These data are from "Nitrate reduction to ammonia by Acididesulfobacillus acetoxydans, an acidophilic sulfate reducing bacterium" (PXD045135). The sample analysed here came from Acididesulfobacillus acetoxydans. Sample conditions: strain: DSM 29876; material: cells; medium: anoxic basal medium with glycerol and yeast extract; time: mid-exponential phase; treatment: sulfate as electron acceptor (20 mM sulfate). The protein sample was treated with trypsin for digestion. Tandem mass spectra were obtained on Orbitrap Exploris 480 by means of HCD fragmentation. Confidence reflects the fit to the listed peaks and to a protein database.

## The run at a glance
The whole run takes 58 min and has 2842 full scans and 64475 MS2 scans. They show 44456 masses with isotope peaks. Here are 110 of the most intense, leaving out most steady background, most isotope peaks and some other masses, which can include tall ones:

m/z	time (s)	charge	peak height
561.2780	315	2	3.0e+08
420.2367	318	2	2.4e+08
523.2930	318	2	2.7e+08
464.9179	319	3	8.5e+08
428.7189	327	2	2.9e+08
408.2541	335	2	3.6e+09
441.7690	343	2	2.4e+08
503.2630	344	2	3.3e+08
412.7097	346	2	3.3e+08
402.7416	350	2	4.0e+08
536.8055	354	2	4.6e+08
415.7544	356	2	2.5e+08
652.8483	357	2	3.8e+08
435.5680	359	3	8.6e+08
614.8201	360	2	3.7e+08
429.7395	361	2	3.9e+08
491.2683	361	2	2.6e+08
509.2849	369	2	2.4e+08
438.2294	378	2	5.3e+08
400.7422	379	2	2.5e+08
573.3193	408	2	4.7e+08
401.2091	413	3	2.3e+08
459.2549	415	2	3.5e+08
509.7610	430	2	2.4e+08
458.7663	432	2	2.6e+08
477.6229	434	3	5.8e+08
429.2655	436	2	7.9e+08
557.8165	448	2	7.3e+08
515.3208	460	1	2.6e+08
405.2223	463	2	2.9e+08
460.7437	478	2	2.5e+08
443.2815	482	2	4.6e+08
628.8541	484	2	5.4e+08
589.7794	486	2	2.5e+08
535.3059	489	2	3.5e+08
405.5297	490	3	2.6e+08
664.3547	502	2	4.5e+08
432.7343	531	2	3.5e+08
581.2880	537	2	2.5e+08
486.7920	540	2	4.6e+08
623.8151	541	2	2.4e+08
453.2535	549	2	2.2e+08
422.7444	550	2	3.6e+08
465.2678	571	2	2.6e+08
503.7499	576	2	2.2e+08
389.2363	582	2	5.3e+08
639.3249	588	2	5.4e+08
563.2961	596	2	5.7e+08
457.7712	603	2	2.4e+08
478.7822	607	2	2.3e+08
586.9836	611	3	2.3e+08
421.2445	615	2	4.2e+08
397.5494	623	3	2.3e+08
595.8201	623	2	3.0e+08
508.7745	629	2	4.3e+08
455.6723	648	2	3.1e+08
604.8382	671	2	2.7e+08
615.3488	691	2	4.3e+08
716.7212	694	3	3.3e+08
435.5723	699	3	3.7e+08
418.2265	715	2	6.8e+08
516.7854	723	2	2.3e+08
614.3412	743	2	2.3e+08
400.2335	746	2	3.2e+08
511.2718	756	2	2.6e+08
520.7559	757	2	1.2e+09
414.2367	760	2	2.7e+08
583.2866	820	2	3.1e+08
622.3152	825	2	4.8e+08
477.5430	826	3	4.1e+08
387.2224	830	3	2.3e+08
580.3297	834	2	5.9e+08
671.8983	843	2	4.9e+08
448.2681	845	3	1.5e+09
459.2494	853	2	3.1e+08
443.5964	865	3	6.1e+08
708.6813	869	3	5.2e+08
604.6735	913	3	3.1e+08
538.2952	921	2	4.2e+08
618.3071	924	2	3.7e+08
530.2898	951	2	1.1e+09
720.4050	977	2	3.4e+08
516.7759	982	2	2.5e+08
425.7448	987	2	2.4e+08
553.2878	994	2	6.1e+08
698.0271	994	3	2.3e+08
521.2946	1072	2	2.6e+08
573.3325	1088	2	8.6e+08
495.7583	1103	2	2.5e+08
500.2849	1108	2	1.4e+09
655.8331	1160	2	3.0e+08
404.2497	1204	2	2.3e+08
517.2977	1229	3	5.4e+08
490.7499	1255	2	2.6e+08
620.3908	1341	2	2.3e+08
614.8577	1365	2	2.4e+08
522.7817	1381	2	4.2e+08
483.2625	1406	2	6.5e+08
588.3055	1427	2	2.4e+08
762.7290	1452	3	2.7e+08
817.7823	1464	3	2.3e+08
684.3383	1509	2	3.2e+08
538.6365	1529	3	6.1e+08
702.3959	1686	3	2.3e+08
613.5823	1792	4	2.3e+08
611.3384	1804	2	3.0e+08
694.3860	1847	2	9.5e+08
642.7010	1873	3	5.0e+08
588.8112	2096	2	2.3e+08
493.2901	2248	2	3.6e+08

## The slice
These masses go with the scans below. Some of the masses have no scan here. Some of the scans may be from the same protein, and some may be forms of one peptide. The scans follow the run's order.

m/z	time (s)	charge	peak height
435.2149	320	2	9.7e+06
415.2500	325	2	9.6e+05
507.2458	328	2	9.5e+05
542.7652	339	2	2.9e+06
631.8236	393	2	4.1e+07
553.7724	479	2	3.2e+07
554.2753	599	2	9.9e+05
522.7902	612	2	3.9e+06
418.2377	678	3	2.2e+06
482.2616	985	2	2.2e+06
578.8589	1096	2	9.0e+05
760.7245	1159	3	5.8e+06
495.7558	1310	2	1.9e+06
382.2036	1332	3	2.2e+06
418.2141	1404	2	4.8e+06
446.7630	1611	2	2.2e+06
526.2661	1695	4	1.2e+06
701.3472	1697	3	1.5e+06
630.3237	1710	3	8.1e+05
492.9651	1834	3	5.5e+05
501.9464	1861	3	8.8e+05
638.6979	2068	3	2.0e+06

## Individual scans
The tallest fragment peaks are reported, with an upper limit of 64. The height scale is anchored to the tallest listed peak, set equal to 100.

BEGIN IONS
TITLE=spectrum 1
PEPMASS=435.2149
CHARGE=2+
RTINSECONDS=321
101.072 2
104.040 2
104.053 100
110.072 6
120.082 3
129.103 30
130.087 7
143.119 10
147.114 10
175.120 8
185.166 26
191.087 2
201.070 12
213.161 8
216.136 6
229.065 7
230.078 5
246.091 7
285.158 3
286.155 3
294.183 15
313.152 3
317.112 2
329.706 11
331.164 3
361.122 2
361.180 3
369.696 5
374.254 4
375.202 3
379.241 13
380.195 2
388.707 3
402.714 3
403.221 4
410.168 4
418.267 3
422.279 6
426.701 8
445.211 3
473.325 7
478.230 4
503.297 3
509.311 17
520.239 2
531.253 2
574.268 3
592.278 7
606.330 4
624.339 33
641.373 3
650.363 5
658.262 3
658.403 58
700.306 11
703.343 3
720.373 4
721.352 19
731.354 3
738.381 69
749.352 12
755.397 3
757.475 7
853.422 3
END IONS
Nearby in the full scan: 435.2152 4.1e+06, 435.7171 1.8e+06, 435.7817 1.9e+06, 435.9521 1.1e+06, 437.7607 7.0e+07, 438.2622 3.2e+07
Interpretation: MNDSKFK [0.99]
From: Universal stress protein (DEACI_0468, A0A8S0W6G9)
Labelled peaks: 104.053 -> imm. M | 120.082 -> imm. F | 129.103 -> y1-H2O | 130.087 -> y1-NH3 | 147.114 -> y1 | 216.136 -> internal-SK | 229.065 -> b2-NH3 | 230.078 -> internal-ND | 246.091 -> b2 | 294.183 -> y2 | 313.152 -> internal-DSK-H2O | 317.112 -> internal-NDS | 331.164 -> internal-DSK | 361.122 -> b3 | 361.180 -> y6-NH3++ | 369.696 -> y6++ | 422.279 -> y3 | 426.701 -> p-NH3++ | 478.230 -> internal-DSKF | 509.311 -> y4 | 606.330 -> y5-H2O | 624.339 -> y5 | 720.373 -> y6-H2O | 721.352 -> y6-NH3 | 738.381 -> y6

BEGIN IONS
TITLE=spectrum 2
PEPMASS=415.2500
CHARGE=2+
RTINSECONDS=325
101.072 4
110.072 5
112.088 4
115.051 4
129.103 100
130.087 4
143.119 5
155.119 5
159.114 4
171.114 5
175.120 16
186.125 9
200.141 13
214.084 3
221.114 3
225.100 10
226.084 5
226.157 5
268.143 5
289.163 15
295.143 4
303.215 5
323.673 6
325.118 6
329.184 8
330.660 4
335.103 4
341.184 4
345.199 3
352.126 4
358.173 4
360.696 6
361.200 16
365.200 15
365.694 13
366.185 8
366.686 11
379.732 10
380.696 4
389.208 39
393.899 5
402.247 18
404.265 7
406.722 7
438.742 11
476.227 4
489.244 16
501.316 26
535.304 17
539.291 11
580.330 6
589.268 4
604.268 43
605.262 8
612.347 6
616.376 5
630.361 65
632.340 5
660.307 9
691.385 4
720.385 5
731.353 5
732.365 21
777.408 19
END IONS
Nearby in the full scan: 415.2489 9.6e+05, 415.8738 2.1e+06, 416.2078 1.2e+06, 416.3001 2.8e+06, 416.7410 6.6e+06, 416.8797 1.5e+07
Interpretation: AKEVLGGR [0.99]
From: Uroporphyrinogen decarboxylase (DEACI_1430, A0A8S0XW31)
Labelled peaks: 112.088 -> imm. R-NH3 | 175.120 -> y1 | 200.141 -> b2 | 289.163 -> y3 | 329.184 -> b3 | 379.732 -> y7++ | 402.247 -> y4 | 501.316 -> y5 | 612.347 -> y6-H2O | 630.361 -> y6

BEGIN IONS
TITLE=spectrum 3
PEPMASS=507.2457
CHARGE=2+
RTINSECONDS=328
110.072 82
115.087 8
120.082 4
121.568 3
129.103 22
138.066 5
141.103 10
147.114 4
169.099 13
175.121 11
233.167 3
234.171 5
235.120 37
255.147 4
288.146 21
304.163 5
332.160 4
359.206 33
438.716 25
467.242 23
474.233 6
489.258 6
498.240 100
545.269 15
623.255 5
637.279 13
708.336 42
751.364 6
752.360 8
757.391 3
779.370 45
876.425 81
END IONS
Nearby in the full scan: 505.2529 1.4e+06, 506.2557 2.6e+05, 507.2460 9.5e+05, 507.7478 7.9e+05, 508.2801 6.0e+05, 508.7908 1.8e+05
Interpretation: HPAYADSPR [0.99]
From: Prokaryotic membrane lipoprotein lipid attachment site profile (DEACI_1834, A0A8S0WXX1)
Labelled peaks: 110.072 -> imm. H | 141.103 -> internal-PA-CO | 169.099 -> internal-PA | 175.121 -> y1 | 235.120 -> b2 | 255.147 -> y2-NH3 | 288.146 -> b3-H2O | 332.160 -> internal-PAY | 359.206 -> y3 | 438.716 -> y8++ | 474.233 -> y4 | 498.240 -> p-H2O++ | 545.269 -> y5 | 637.279 -> b6-H2O | 708.336 -> y6 | 779.370 -> y7 | 876.425 -> y8

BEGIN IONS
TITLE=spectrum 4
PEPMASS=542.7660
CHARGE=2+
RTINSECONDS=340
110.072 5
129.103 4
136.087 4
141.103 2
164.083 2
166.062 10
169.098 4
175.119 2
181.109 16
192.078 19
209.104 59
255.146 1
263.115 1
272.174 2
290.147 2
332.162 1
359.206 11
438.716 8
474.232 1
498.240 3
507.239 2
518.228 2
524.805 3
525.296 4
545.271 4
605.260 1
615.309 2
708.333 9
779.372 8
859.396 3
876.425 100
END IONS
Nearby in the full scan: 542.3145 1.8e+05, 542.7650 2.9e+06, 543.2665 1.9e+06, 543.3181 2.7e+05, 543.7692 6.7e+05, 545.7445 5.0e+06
Against scan 3, the neutral mass is about 71.04 Da heavier. Recurring here: scan 3's y1, y3, y4, y5, y6, y7, y8 and y8++.
Interpretation: AHPAYADSPR [0.99]
From: Prokaryotic membrane lipoprotein lipid attachment site profile (DEACI_1834, A0A8S0WXX1)
Labelled peaks: 110.072 -> imm. H | 141.103 -> internal-PA-CO | 169.098 -> internal-PA | 175.119 -> y1 | 181.109 -> a2 | 209.104 -> b2 | 255.146 -> y2-NH3 | 272.174 -> y2 | 332.162 -> internal-PAY | 359.206 -> y3 | 438.716 -> y8++ | 474.232 -> y4 | 498.240 -> y9-H2O++ | 518.228 -> internal-PAYAD | 545.271 -> y5 | 605.260 -> internal-PAYADS | 708.333 -> y6 | 779.372 -> y7 | 859.396 -> y8-NH3 | 876.425 -> y8

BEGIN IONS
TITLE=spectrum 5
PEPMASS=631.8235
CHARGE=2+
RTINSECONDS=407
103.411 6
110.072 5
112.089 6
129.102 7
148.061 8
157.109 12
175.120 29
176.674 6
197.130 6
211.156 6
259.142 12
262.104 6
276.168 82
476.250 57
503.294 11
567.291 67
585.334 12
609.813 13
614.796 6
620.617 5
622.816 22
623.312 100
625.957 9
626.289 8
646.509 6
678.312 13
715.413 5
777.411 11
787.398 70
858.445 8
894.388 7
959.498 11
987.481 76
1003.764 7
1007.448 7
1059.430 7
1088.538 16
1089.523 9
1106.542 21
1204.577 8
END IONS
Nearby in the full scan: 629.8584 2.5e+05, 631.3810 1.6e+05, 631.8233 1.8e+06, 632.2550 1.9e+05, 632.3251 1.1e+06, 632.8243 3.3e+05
Interpretation: RVLSESDAETR [0.99]
From: Universal stress protein (DEACI_0468, A0A8S0W6G9)
Labelled peaks: 112.089 -> imm. R-NH3 | 157.109 -> y1-H2O | 175.120 -> y1 | 259.142 -> y2-NH3 | 276.168 -> y2 | 476.250 -> y4 | 585.334 -> b5 | 622.816 -> p-H2O++ | 623.312 -> p-NH3++ | 678.312 -> y6 | 787.398 -> b7 | 858.445 -> b8 | 894.388 -> y8 | 987.481 -> b9 | 1088.538 -> b10 | 1089.523 -> y10-NH3 | 1106.542 -> y10

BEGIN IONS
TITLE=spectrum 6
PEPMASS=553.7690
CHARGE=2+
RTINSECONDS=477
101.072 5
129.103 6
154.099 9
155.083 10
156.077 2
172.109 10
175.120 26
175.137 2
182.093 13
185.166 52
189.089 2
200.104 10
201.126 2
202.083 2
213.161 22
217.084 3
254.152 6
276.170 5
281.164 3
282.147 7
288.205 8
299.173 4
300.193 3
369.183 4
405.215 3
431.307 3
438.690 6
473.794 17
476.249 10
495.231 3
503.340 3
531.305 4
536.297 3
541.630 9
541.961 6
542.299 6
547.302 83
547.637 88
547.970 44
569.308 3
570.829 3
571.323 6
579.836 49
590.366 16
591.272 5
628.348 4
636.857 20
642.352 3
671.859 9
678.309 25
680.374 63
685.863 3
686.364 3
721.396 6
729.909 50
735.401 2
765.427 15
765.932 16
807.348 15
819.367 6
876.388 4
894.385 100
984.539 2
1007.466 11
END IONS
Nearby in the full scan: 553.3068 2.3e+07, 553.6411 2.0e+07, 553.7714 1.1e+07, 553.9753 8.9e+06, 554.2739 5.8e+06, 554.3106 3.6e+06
Relative to scan 5, this peptide measures about 156.11 Da lighter. Recurring here: that scan's y1, y2, y4, y6 and y8.
Interpretation: VLSESDAETR [0.90]
From: Universal stress protein (DEACI_0468, A0A8S0W6G9)
Labelled peaks: 175.120 -> y1 | 185.166 -> a2 | 213.161 -> b2 | 276.170 -> y2 | 300.193 -> b3 | 405.215 -> y3 | 438.690 -> y8-H2O++ | 476.249 -> y4 | 495.231 -> y9-H2O++ | 591.272 -> y5 | 678.309 -> y6 | 807.348 -> y7 | 894.385 -> y8 | 1007.466 -> y9

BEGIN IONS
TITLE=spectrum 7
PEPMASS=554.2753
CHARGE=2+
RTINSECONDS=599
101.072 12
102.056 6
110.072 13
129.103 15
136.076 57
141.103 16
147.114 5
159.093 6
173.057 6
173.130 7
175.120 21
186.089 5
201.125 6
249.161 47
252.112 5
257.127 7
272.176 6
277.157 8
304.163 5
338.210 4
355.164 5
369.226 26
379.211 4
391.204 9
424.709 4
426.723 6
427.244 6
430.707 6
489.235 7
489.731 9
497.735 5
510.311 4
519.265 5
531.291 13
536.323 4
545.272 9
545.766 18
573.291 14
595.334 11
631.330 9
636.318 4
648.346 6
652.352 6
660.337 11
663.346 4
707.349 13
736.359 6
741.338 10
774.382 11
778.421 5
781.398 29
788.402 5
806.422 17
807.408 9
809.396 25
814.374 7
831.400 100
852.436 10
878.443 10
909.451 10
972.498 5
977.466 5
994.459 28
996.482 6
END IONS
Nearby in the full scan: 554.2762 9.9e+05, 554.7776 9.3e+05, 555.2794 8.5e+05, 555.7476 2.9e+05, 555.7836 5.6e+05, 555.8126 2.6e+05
Interpretation: LYGNEQVER [0.99]
From: cysteine desulfurase (DEACI_1458, A0A8S0XX66)
Labelled peaks: 101.072 -> imm. Q | 102.056 -> imm. E | 136.076 -> imm. Y | 175.120 -> y1 | 249.161 -> a2 | 277.157 -> b2 | 304.163 -> y2 | 497.735 -> y8++ | 531.291 -> y4 | 545.272 -> p-H2O++ | 545.766 -> p-NH3++ | 660.337 -> y5 | 774.382 -> y6 | 814.374 -> y7-NH3 | 831.400 -> y7 | 994.459 -> y8

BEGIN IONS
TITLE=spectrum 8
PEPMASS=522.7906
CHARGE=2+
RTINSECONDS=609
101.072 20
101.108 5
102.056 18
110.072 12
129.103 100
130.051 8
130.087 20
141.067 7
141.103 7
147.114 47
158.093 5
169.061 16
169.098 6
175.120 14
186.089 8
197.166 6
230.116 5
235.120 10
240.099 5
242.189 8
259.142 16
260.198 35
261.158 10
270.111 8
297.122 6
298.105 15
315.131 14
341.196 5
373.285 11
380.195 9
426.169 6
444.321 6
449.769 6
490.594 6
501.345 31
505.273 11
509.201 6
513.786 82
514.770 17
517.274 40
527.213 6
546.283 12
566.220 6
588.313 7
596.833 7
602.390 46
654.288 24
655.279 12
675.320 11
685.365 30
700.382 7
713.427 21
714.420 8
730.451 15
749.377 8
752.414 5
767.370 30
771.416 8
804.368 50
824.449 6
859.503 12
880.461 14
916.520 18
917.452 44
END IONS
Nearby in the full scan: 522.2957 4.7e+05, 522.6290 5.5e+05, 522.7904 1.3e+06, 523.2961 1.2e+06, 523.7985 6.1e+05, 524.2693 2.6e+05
Interpretation: QGEQTGAILK [0.99]
From: UDP-N-acetylglucosamine 2-epimerase (Non-hydrolysing) (DEACI_0260, A0A8S0WKV1)
Labelled peaks: 101.072 -> a1 | 101.108 -> imm. K | 102.056 -> imm. E | 129.103 -> y1-H2O | 130.087 -> y1-NH3 | 147.114 -> y1 | 158.093 -> a2 | 169.061 -> b2-NH3 | 186.089 -> b2 | 230.116 -> internal-QT | 242.189 -> y2-H2O | 260.198 -> y2 | 297.122 -> b3-H2O | 298.105 -> b3-NH3 | 315.131 -> b3 | 373.285 -> y3 | 426.169 -> b4-NH3 | 444.321 -> y4 | 501.345 -> y5 | 513.786 -> p-H2O++ | 527.213 -> b5-NH3 | 602.390 -> y6 | 654.288 -> b7-H2O | 655.279 -> b7-NH3 | 713.427 -> y7-NH3 | 730.451 -> y7 | 767.370 -> b8-H2O | 859.503 -> y8 | 880.461 -> b9-H2O | 916.520 -> y9
Probably co-isolated: MKLHELKPAPGSTR, 3+, precursor 522.29. Ions: 175.120 -> y1 | 517.274 -> y5 | 588.313 -> y6 | 685.365 -> y7 | 752.414 -> b6

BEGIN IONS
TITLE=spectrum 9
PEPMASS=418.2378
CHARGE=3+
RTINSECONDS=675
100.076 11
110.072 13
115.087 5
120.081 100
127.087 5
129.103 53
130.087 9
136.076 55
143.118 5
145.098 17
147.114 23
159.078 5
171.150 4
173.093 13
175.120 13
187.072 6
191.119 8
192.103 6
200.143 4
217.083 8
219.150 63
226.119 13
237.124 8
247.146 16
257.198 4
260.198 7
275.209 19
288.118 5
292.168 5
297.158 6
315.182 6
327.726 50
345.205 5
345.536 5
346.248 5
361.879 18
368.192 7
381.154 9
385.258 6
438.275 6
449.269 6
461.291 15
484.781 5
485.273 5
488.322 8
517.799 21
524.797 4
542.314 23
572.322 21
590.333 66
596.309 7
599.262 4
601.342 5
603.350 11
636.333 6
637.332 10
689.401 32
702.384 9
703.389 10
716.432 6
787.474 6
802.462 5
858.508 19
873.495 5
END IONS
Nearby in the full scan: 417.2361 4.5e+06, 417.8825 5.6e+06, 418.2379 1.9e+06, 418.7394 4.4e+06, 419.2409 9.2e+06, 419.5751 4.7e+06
Interpretation: AFHQDIRPLR [0.99]
From: Homoserine O-acetyltransferase (metAA, A0A8S0VXQ6)
Labelled peaks: 110.072 -> imm. H | 120.081 -> imm. F | 175.120 -> y1 | 191.119 -> a2 | 327.726 -> y5++ | 345.536 -> y8+++ | 381.154 -> internal-HQD | 385.258 -> y3 | 449.269 -> y7++ | 517.799 -> y8++ | 599.262 -> b5

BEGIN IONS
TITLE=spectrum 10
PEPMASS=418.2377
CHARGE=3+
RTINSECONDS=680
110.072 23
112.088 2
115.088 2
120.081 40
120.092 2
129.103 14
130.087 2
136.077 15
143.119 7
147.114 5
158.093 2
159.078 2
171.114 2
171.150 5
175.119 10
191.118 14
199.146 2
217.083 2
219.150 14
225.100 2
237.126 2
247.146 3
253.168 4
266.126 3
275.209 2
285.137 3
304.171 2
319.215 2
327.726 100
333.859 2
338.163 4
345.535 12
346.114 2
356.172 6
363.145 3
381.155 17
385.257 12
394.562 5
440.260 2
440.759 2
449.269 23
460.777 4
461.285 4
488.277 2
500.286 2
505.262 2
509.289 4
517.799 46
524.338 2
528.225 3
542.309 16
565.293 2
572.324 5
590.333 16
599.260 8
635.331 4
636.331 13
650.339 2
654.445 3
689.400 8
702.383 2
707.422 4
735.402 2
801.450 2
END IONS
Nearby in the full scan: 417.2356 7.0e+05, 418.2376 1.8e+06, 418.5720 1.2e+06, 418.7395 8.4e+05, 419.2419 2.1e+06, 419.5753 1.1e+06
Same precursor as scan 9 and at about the same time. Shared peaks include that scan's b5, y1, y3, y5++, y7++, y8++ and y8+++.
Interpretation: AFHQDIRPLR [0.99]
From: Homoserine O-acetyltransferase (metAA, A0A8S0VXQ6)
Labelled peaks: 110.072 -> imm. H | 112.088 -> imm. R-NH3 | 120.081 -> imm. F | 158.093 -> y1-NH3 | 175.119 -> y1 | 191.118 -> a2 | 266.126 -> internal-HQ | 285.137 -> internal-FH | 319.215 -> y5-NH3++ | 327.726 -> y5++ | 338.163 -> b3-H2O | 345.535 -> y8+++ | 356.172 -> b3 | 381.155 -> internal-HQD | 385.257 -> y3 | 440.260 -> y7-H2O++ | 440.759 -> y7-NH3++ | 449.269 -> y7++ | 509.289 -> y8-NH3++ | 517.799 -> y8++ | 524.338 -> y4-NH3 | 528.225 -> internal-FHQD | 599.260 -> b5 | 654.445 -> y5

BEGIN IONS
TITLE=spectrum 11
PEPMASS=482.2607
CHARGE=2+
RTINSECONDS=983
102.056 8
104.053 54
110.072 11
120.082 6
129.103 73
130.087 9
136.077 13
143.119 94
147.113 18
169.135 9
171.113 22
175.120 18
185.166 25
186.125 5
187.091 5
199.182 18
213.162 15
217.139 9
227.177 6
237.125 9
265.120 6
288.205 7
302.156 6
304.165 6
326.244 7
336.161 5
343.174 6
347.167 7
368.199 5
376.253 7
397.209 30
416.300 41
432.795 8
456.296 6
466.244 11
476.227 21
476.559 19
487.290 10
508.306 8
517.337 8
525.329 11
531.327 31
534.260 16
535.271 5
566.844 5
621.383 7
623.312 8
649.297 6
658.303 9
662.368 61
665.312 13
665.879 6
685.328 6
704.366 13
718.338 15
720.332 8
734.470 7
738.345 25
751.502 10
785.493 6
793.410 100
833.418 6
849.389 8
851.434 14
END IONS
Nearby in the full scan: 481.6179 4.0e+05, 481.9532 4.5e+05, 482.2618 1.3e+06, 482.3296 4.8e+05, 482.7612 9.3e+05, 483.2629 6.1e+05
Interpretation: GIMMDLRK [0.99]
From: Uroporphyrinogen decarboxylase (DEACI_1430, A0A8S0XW31)
Labelled peaks: 104.053 -> imm. M | 129.103 -> y1-H2O | 130.087 -> y1-NH3 | 143.119 -> a2 | 147.113 -> y1 | 171.113 -> b2 | 302.156 -> b3 | 397.209 -> y6++ | 416.300 -> y3 | 531.327 -> y4 | 662.368 -> y5 | 793.410 -> y6

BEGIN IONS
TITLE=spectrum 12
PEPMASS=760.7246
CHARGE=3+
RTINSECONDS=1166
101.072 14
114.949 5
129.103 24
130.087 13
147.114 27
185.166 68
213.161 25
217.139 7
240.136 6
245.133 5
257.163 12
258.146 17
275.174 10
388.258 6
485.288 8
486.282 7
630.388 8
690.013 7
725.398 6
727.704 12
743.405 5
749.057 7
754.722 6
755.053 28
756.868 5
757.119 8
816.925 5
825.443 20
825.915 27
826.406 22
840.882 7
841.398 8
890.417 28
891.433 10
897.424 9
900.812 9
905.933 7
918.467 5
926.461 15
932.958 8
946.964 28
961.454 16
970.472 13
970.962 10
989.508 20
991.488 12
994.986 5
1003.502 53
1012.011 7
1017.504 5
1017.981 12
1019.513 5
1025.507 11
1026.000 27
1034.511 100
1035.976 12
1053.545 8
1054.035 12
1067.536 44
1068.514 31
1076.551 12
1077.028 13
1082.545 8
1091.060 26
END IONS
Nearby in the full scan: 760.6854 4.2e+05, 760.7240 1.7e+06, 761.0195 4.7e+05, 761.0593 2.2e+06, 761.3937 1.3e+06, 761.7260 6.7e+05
Interpretation: VLSESDAETRRQYDEILQK [0.99]
From: Universal stress protein (DEACI_0468, A0A8S0W6G9)
Labelled peaks: 101.072 -> imm. Q | 129.103 -> y1-H2O | 130.087 -> y1-NH3 | 147.114 -> y1 | 185.166 -> a2 | 213.161 -> b2 | 257.163 -> y2-H2O | 258.146 -> y2-NH3 | 275.174 -> y2 | 388.258 -> y3 | 630.388 -> y5 | 690.013 -> y17+++ | 725.398 -> y11++ | 727.704 -> y18+++ | 754.722 -> p-H2O+++ | 755.053 -> p-NH3+++ | 816.925 -> y13-NH3++ | 825.443 -> y13++ | 890.417 -> b15++ | 926.461 -> y15++ | 946.964 -> b16++ | 994.986 -> b17-NH3++ | 1003.502 -> b17++ | 1019.513 -> y8-NH3 | 1025.507 -> y17-H2O++ | 1026.000 -> y17-NH3++ | 1034.511 -> y17++ | 1067.536 -> b18++ | 1082.545 -> y18-NH3++ | 1091.060 -> y18++

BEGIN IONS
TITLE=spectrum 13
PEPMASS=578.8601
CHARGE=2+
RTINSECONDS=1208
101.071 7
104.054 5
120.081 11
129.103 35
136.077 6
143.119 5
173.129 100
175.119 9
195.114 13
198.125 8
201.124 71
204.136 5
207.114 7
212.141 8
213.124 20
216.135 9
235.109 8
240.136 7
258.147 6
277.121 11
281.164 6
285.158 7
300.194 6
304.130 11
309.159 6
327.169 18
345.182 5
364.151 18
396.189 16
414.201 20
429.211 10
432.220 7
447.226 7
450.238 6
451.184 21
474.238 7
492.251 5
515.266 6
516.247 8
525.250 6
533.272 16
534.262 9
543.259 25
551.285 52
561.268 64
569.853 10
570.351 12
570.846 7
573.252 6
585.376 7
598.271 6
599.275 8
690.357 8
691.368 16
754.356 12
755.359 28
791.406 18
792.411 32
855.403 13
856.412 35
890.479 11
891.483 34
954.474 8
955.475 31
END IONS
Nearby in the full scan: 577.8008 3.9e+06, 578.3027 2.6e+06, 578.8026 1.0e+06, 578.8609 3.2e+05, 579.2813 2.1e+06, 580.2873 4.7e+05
Interpretation: no reliable match

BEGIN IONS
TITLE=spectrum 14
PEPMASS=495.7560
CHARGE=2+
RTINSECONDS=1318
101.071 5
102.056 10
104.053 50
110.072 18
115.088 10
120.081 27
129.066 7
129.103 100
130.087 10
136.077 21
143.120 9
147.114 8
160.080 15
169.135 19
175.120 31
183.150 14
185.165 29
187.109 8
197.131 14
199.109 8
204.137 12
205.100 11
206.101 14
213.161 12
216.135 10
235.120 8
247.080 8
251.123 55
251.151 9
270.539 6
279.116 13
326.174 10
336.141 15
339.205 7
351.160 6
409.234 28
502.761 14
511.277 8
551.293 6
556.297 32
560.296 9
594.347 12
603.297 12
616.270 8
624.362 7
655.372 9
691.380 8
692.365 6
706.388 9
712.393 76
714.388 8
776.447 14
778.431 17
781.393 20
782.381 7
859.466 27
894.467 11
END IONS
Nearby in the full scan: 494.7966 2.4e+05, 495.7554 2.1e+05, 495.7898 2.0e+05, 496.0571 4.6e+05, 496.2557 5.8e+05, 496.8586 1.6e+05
Interpretation: MFGVFPHR [0.99]
From: Homoserine O-acetyltransferase (metAA, A0A8S0VXQ6)
Labelled peaks: 104.053 -> imm. M | 110.072 -> imm. H | 120.081 -> imm. F | 175.120 -> y1 | 251.123 -> a2 | 279.116 -> b2 | 336.141 -> b3 | 409.234 -> y3 | 556.297 -> y4 | 655.372 -> y5 | 712.393 -> y6 | 859.466 -> y7

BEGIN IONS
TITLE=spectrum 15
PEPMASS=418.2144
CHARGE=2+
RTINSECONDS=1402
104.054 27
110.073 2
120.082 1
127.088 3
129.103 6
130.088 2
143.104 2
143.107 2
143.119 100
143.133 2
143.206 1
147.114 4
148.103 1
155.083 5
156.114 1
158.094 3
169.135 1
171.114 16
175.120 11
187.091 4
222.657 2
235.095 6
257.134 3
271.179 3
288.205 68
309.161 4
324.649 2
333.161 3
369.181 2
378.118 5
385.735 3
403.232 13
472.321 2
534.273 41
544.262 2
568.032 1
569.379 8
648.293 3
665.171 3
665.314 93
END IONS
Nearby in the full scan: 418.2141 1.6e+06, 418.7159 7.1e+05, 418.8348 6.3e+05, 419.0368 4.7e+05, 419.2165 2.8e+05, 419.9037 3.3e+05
Compared with scan 11, the neutral mass is about 128.09 Da lighter. Recurring here: that scan's b2. Shifted by that mass, divided by the ion's charge: scan 11's y3 to 288.205 (y2 here), y4 to 403.232 (y3 here), y5 to 534.273 (y4 here), y6 to 665.314 (y5 here), y6++ to 333.161 (y5++ here).
Interpretation: GIMMDLR [0.99]
From: Uroporphyrinogen decarboxylase (DEACI_1430, A0A8S0XW31)
Labelled peaks: 104.054 -> imm. M | 143.119 -> a2 | 158.094 -> y1-NH3 | 171.114 -> b2 | 175.120 -> y1 | 271.179 -> y2-NH3 | 288.205 -> y2 | 324.649 -> y5-NH3++ | 333.161 -> y5++ | 378.118 -> internal-MMD | 403.232 -> y3 | 534.273 -> y4 | 648.293 -> y5-NH3 | 665.314 -> y5

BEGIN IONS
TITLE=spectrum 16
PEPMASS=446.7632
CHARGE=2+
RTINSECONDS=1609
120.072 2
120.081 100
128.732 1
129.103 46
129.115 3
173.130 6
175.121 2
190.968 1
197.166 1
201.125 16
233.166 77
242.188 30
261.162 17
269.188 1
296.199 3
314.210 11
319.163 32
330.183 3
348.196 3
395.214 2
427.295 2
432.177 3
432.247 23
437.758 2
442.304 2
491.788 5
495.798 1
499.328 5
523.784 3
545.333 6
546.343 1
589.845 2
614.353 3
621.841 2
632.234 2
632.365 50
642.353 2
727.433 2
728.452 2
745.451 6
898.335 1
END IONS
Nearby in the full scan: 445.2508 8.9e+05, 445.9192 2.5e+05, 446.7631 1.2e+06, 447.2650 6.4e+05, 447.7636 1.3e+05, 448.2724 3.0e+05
Interpretation: FLSILKGD [0.99]
From: UDP-N-acetylglucosamine 2-epimerase (Non-hydrolysing) (DEACI_0260, A0A8S0WKV1)
Labelled peaks: 120.081 -> imm. F | 173.130 -> internal-LS-CO | 201.125 -> internal-LS | 233.166 -> a2 | 242.188 -> internal-LK | 261.162 -> b2 | 296.199 -> internal-LSI-H2O | 314.210 -> internal-LSI | 319.163 -> y3 | 330.183 -> b3-H2O | 348.196 -> b3 | 427.295 -> internal-LSIL | 432.247 -> y4 | 437.758 -> p-H2O++ | 442.304 -> internal-SILK | 545.333 -> y5 | 614.353 -> y6-H2O | 632.365 -> y6 | 727.433 -> y7-H2O | 745.451 -> y7

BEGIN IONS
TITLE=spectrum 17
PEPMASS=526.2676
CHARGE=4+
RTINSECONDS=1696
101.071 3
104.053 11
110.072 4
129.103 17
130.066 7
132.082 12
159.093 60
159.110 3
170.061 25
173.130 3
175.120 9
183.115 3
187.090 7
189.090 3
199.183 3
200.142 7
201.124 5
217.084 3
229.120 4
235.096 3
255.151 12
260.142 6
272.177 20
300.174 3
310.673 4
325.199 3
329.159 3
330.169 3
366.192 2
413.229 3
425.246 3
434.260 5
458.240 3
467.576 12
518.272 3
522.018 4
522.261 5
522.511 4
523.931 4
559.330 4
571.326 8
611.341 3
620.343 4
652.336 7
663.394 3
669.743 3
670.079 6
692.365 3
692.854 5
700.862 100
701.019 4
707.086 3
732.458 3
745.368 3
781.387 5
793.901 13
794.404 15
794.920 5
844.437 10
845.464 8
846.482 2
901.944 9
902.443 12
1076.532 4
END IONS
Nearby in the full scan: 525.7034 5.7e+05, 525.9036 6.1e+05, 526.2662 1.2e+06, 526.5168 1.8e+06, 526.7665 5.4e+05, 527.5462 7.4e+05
Interpretation: WIDTWPARPTEEWMKR [0.99]
From: Universal stress protein (DEACI_0468, A0A8S0W6G9)
Labelled peaks: 104.053 -> imm. M | 159.093 -> imm. W | 175.120 -> y1 | 189.090 -> internal-DT-CO | 201.124 -> internal-ID-CO | 217.084 -> internal-DT | 229.120 -> internal-ID | 272.177 -> a2 | 300.174 -> b2 | 310.673 -> y4++ | 325.199 -> internal-PAR | 330.169 -> internal-IDT | 366.192 -> y5-H2O++ | 434.260 -> y3 | 467.576 -> y11+++ | 522.018 -> p-NH3++++ | 620.343 -> y4 | 652.336 -> y10++ | 692.365 -> y11-NH3++ | 700.862 -> y11++ | 781.387 -> b6-H2O | 793.901 -> y12++ | 794.404 -> y12++ iso1 | 844.437 -> y13++ | 901.944 -> y14++ | 902.443 -> y14++ iso1 | 1076.532 -> y8

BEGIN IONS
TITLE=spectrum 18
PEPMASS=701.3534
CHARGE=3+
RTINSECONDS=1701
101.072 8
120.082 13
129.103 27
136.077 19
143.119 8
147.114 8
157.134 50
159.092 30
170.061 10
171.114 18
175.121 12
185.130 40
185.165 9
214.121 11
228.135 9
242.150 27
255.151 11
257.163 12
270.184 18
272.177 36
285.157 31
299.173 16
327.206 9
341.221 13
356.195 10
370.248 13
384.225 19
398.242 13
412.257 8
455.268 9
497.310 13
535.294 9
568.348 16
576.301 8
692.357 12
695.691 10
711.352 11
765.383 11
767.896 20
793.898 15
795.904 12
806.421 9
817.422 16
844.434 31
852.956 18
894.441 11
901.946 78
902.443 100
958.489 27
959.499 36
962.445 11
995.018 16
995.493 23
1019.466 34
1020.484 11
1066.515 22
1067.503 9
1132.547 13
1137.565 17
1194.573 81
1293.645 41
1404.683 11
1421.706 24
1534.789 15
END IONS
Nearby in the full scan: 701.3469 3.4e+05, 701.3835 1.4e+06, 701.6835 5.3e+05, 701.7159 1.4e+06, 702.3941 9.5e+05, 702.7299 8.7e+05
The same neutral mass as scan 17, in a different charge state and at about the same time. Shared peaks include scan 17's y1, y13++ and y14++.
Interpretation: WIDTWPARPTEEWMKR [0.90]
From: Universal stress protein (DEACI_0468, A0A8S0W6G9)
Labelled peaks: 159.092 -> imm. W | 175.121 -> y1 | 272.177 -> a2 | 692.357 -> y11-NH3++ | 844.434 -> y13++ | 901.946 -> y14++ | 902.443 -> y14++ iso1 | 958.489 -> y15++ | 962.445 -> y7-NH3
Probably co-isolated: LAGGVAVIQVGAATETEMKEK, 3+, precursor 701.38. Ions: 147.114 -> y1 | 185.130 -> b2 | 242.150 -> b3 | 299.173 -> b4 | 398.242 -> b5 | 535.294 -> y4 | 568.348 -> b7 | 1066.515 -> y9 | 1137.565 -> y10 | 1194.573 -> y11 | 1293.645 -> y12 | 1421.706 -> y13 | 1534.789 -> y14

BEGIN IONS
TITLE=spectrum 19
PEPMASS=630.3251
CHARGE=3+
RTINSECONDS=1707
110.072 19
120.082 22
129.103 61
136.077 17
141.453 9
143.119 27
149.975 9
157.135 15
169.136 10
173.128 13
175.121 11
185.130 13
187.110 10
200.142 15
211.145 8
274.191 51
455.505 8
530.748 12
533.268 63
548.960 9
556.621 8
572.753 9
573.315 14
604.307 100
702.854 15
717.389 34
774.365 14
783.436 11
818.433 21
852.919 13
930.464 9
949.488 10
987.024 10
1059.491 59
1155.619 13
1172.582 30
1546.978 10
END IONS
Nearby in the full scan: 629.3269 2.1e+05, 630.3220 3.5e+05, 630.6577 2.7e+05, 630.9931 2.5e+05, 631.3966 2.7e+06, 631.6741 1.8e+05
Interpretation: KVMDDQGLGDLLAGSDVR [0.90]
From: UDP-N-acetylglucosamine 2-epimerase (Non-hydrolysing) (DEACI_0260, A0A8S0WKV1)
Labelled peaks: 157.135 -> internal-LA-CO | 175.121 -> y1 | 185.130 -> internal-LA | 211.145 -> b2-NH3 | 274.191 -> y2 | 533.268 -> y5 | 604.307 -> y6 | 717.389 -> y7 | 774.365 -> b7 | 1059.491 -> b10 | 1155.619 -> y12-NH3 | 1172.582 -> b11

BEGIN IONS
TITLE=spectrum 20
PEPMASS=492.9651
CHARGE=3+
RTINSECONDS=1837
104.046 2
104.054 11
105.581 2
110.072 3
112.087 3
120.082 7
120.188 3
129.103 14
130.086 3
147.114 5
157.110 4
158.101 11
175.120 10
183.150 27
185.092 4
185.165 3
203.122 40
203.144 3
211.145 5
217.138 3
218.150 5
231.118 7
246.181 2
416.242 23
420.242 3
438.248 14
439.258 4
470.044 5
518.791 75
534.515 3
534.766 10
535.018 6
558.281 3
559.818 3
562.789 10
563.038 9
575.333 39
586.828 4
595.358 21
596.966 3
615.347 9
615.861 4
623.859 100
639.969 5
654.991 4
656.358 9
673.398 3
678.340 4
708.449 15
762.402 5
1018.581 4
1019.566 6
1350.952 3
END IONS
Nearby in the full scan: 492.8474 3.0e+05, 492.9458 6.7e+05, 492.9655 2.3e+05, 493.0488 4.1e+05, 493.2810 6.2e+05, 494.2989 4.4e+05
Interpretation: RLPLDLLAFPGHK [0.85]
From: cysteine desulfurase (DEACI_1458, A0A8S0XX66)
Labelled peaks: 110.072 -> imm. H | 112.087 -> imm. R-NH3 | 120.082 -> imm. F | 129.103 -> y1-H2O | 130.086 -> y1-NH3 | 147.114 -> y1 | 175.120 -> b3-H2O++ | 438.248 -> y4 | 595.358 -> b5 | 656.358 -> y6 | 708.449 -> b6

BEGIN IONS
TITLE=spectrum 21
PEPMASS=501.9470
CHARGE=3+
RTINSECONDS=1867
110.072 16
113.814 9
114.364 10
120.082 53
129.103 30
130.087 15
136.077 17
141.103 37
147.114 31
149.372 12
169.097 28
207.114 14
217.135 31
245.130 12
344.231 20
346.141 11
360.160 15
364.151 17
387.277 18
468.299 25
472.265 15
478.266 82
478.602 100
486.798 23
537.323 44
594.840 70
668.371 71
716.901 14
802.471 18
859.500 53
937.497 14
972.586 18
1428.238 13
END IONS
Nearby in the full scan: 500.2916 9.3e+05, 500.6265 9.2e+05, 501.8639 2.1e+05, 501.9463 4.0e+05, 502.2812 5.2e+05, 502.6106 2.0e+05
Interpretation: APFDTLGDTLRGLK [0.99]
From: Uroporphyrinogen decarboxylase (DEACI_1430, A0A8S0XW31)
Labelled peaks: 120.082 -> imm. F | 129.103 -> y1-H2O | 130.087 -> y1-NH3 | 141.103 -> a2 | 147.114 -> y1 | 169.097 -> b2 | 217.135 -> internal-PF-CO | 245.130 -> internal-PF | 344.231 -> y6++ | 346.141 -> internal-FDT-H2O | 360.160 -> internal-PFD | 364.151 -> internal-FDT | 478.266 -> y13+++ | 478.602 -> y13+++ iso1 | 486.798 -> y9++ | 537.323 -> y10++ | 594.840 -> y11++ | 668.371 -> y12++ | 716.901 -> y13++ | 802.471 -> y7 | 859.500 -> y8 | 972.586 -> y9

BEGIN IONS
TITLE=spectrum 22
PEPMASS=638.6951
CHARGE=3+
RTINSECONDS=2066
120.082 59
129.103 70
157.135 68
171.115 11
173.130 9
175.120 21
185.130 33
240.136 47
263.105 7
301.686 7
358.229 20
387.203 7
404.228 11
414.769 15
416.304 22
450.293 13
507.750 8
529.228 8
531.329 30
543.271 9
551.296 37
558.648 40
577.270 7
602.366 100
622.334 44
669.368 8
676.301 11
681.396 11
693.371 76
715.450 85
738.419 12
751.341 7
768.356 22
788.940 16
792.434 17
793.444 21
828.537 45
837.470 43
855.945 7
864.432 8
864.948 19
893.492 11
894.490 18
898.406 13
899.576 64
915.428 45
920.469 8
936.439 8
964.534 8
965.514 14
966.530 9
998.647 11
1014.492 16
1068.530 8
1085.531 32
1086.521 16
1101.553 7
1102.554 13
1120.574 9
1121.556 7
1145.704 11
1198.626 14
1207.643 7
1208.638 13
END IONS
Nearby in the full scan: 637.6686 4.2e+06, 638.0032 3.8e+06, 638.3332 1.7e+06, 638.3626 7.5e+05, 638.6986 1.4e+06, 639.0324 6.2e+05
Interpretation: none found

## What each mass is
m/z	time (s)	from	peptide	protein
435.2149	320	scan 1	MNDSKFK	Universal stress protein (A0A8S0W6G9)
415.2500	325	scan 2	AKEVLGGR	Uroporphyrinogen decarboxylase (A0A8S0XW31)
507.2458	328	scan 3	HPAYADSPR	Prokaryotic membrane lipoprotein lipid attachment site profile (A0A8S0WXX1)
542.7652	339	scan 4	AHPAYADSPR	Prokaryotic membrane lipoprotein lipid attachment site profile (A0A8S0WXX1)
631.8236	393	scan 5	RVLSESDAETR	Universal stress protein (A0A8S0W6G9)
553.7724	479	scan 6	VLSESDAETR	Universal stress protein (A0A8S0W6G9)
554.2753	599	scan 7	LYGNEQVER	cysteine desulfurase (A0A8S0XX66)
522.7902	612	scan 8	QGEQTGAILK	UDP-N-acetylglucosamine 2-epimerase (Non-hydrolysing) (A0A8S0WKV1)
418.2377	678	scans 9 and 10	AFHQDIRPLR	metAA
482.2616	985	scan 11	GIMMDLRK	Uroporphyrinogen decarboxylase (A0A8S0XW31)
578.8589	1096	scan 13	no label	-
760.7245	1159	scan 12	VLSESDAETRRQYDEILQK	Universal stress protein (A0A8S0W6G9)
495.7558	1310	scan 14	MFGVFPHR	metAA
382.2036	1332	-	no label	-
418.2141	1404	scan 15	GIMMDLR	Uroporphyrinogen decarboxylase (A0A8S0XW31)
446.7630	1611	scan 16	FLSILKGD	UDP-N-acetylglucosamine 2-epimerase (Non-hydrolysing) (A0A8S0WKV1)
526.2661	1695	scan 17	WIDTWPARPTEEWMKR	Universal stress protein (A0A8S0W6G9)
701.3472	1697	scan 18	WIDTWPARPTEEWMKR	Universal stress protein (A0A8S0W6G9)
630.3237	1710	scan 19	KVMDDQGLGDLLAGSDVR	UDP-N-acetylglucosamine 2-epimerase (Non-hydrolysing) (A0A8S0WKV1)
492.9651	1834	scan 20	RLPLDLLAFPGHK	cysteine desulfurase (A0A8S0XX66)
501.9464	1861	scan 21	APFDTLGDTLRGLK	Uroporphyrinogen decarboxylase (A0A8S0XW31)
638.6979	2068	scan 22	no label	-

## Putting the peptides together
- Scans 1, 5, 6, 12, 17 and 18: 5 peptides of Universal stress protein (DEACI_0468, A0A8S0W6G9). These scans cover residues 1-7 and 78-112 of its 216 residues.
- Scans 2, 11, 15 and 21: 4 peptides of Uroporphyrinogen decarboxylase (DEACI_1430, A0A8S0XW31). These scans cover residues 190-211 and 317-324 of its 391 residues.
- Scans 3 and 4: 2 peptides of Prokaryotic membrane lipoprotein lipid attachment site profile (DEACI_1834, A0A8S0WXX1). These scans cover residues 34-43 of its 140 residues.
- Scans 7 and 20: 2 peptides of cysteine desulfurase (DEACI_1458, A0A8S0XX66). These scans cover residues 187-199 and 294-302 of its 381 residues.
- Scans 8, 16 and 19: 3 peptides of UDP-N-acetylglucosamine 2-epimerase (Non-hydrolysing) (DEACI_0260, A0A8S0WKV1). These scans cover residues 48-57, 220-237 and 329-336 of its 336 residues.
- Scans 9, 10 and 14: 2 peptides of Homoserine O-acetyltransferase (metAA, A0A8S0VXQ6). These scans cover residues 28-37 and 164-171 of its 318 residues.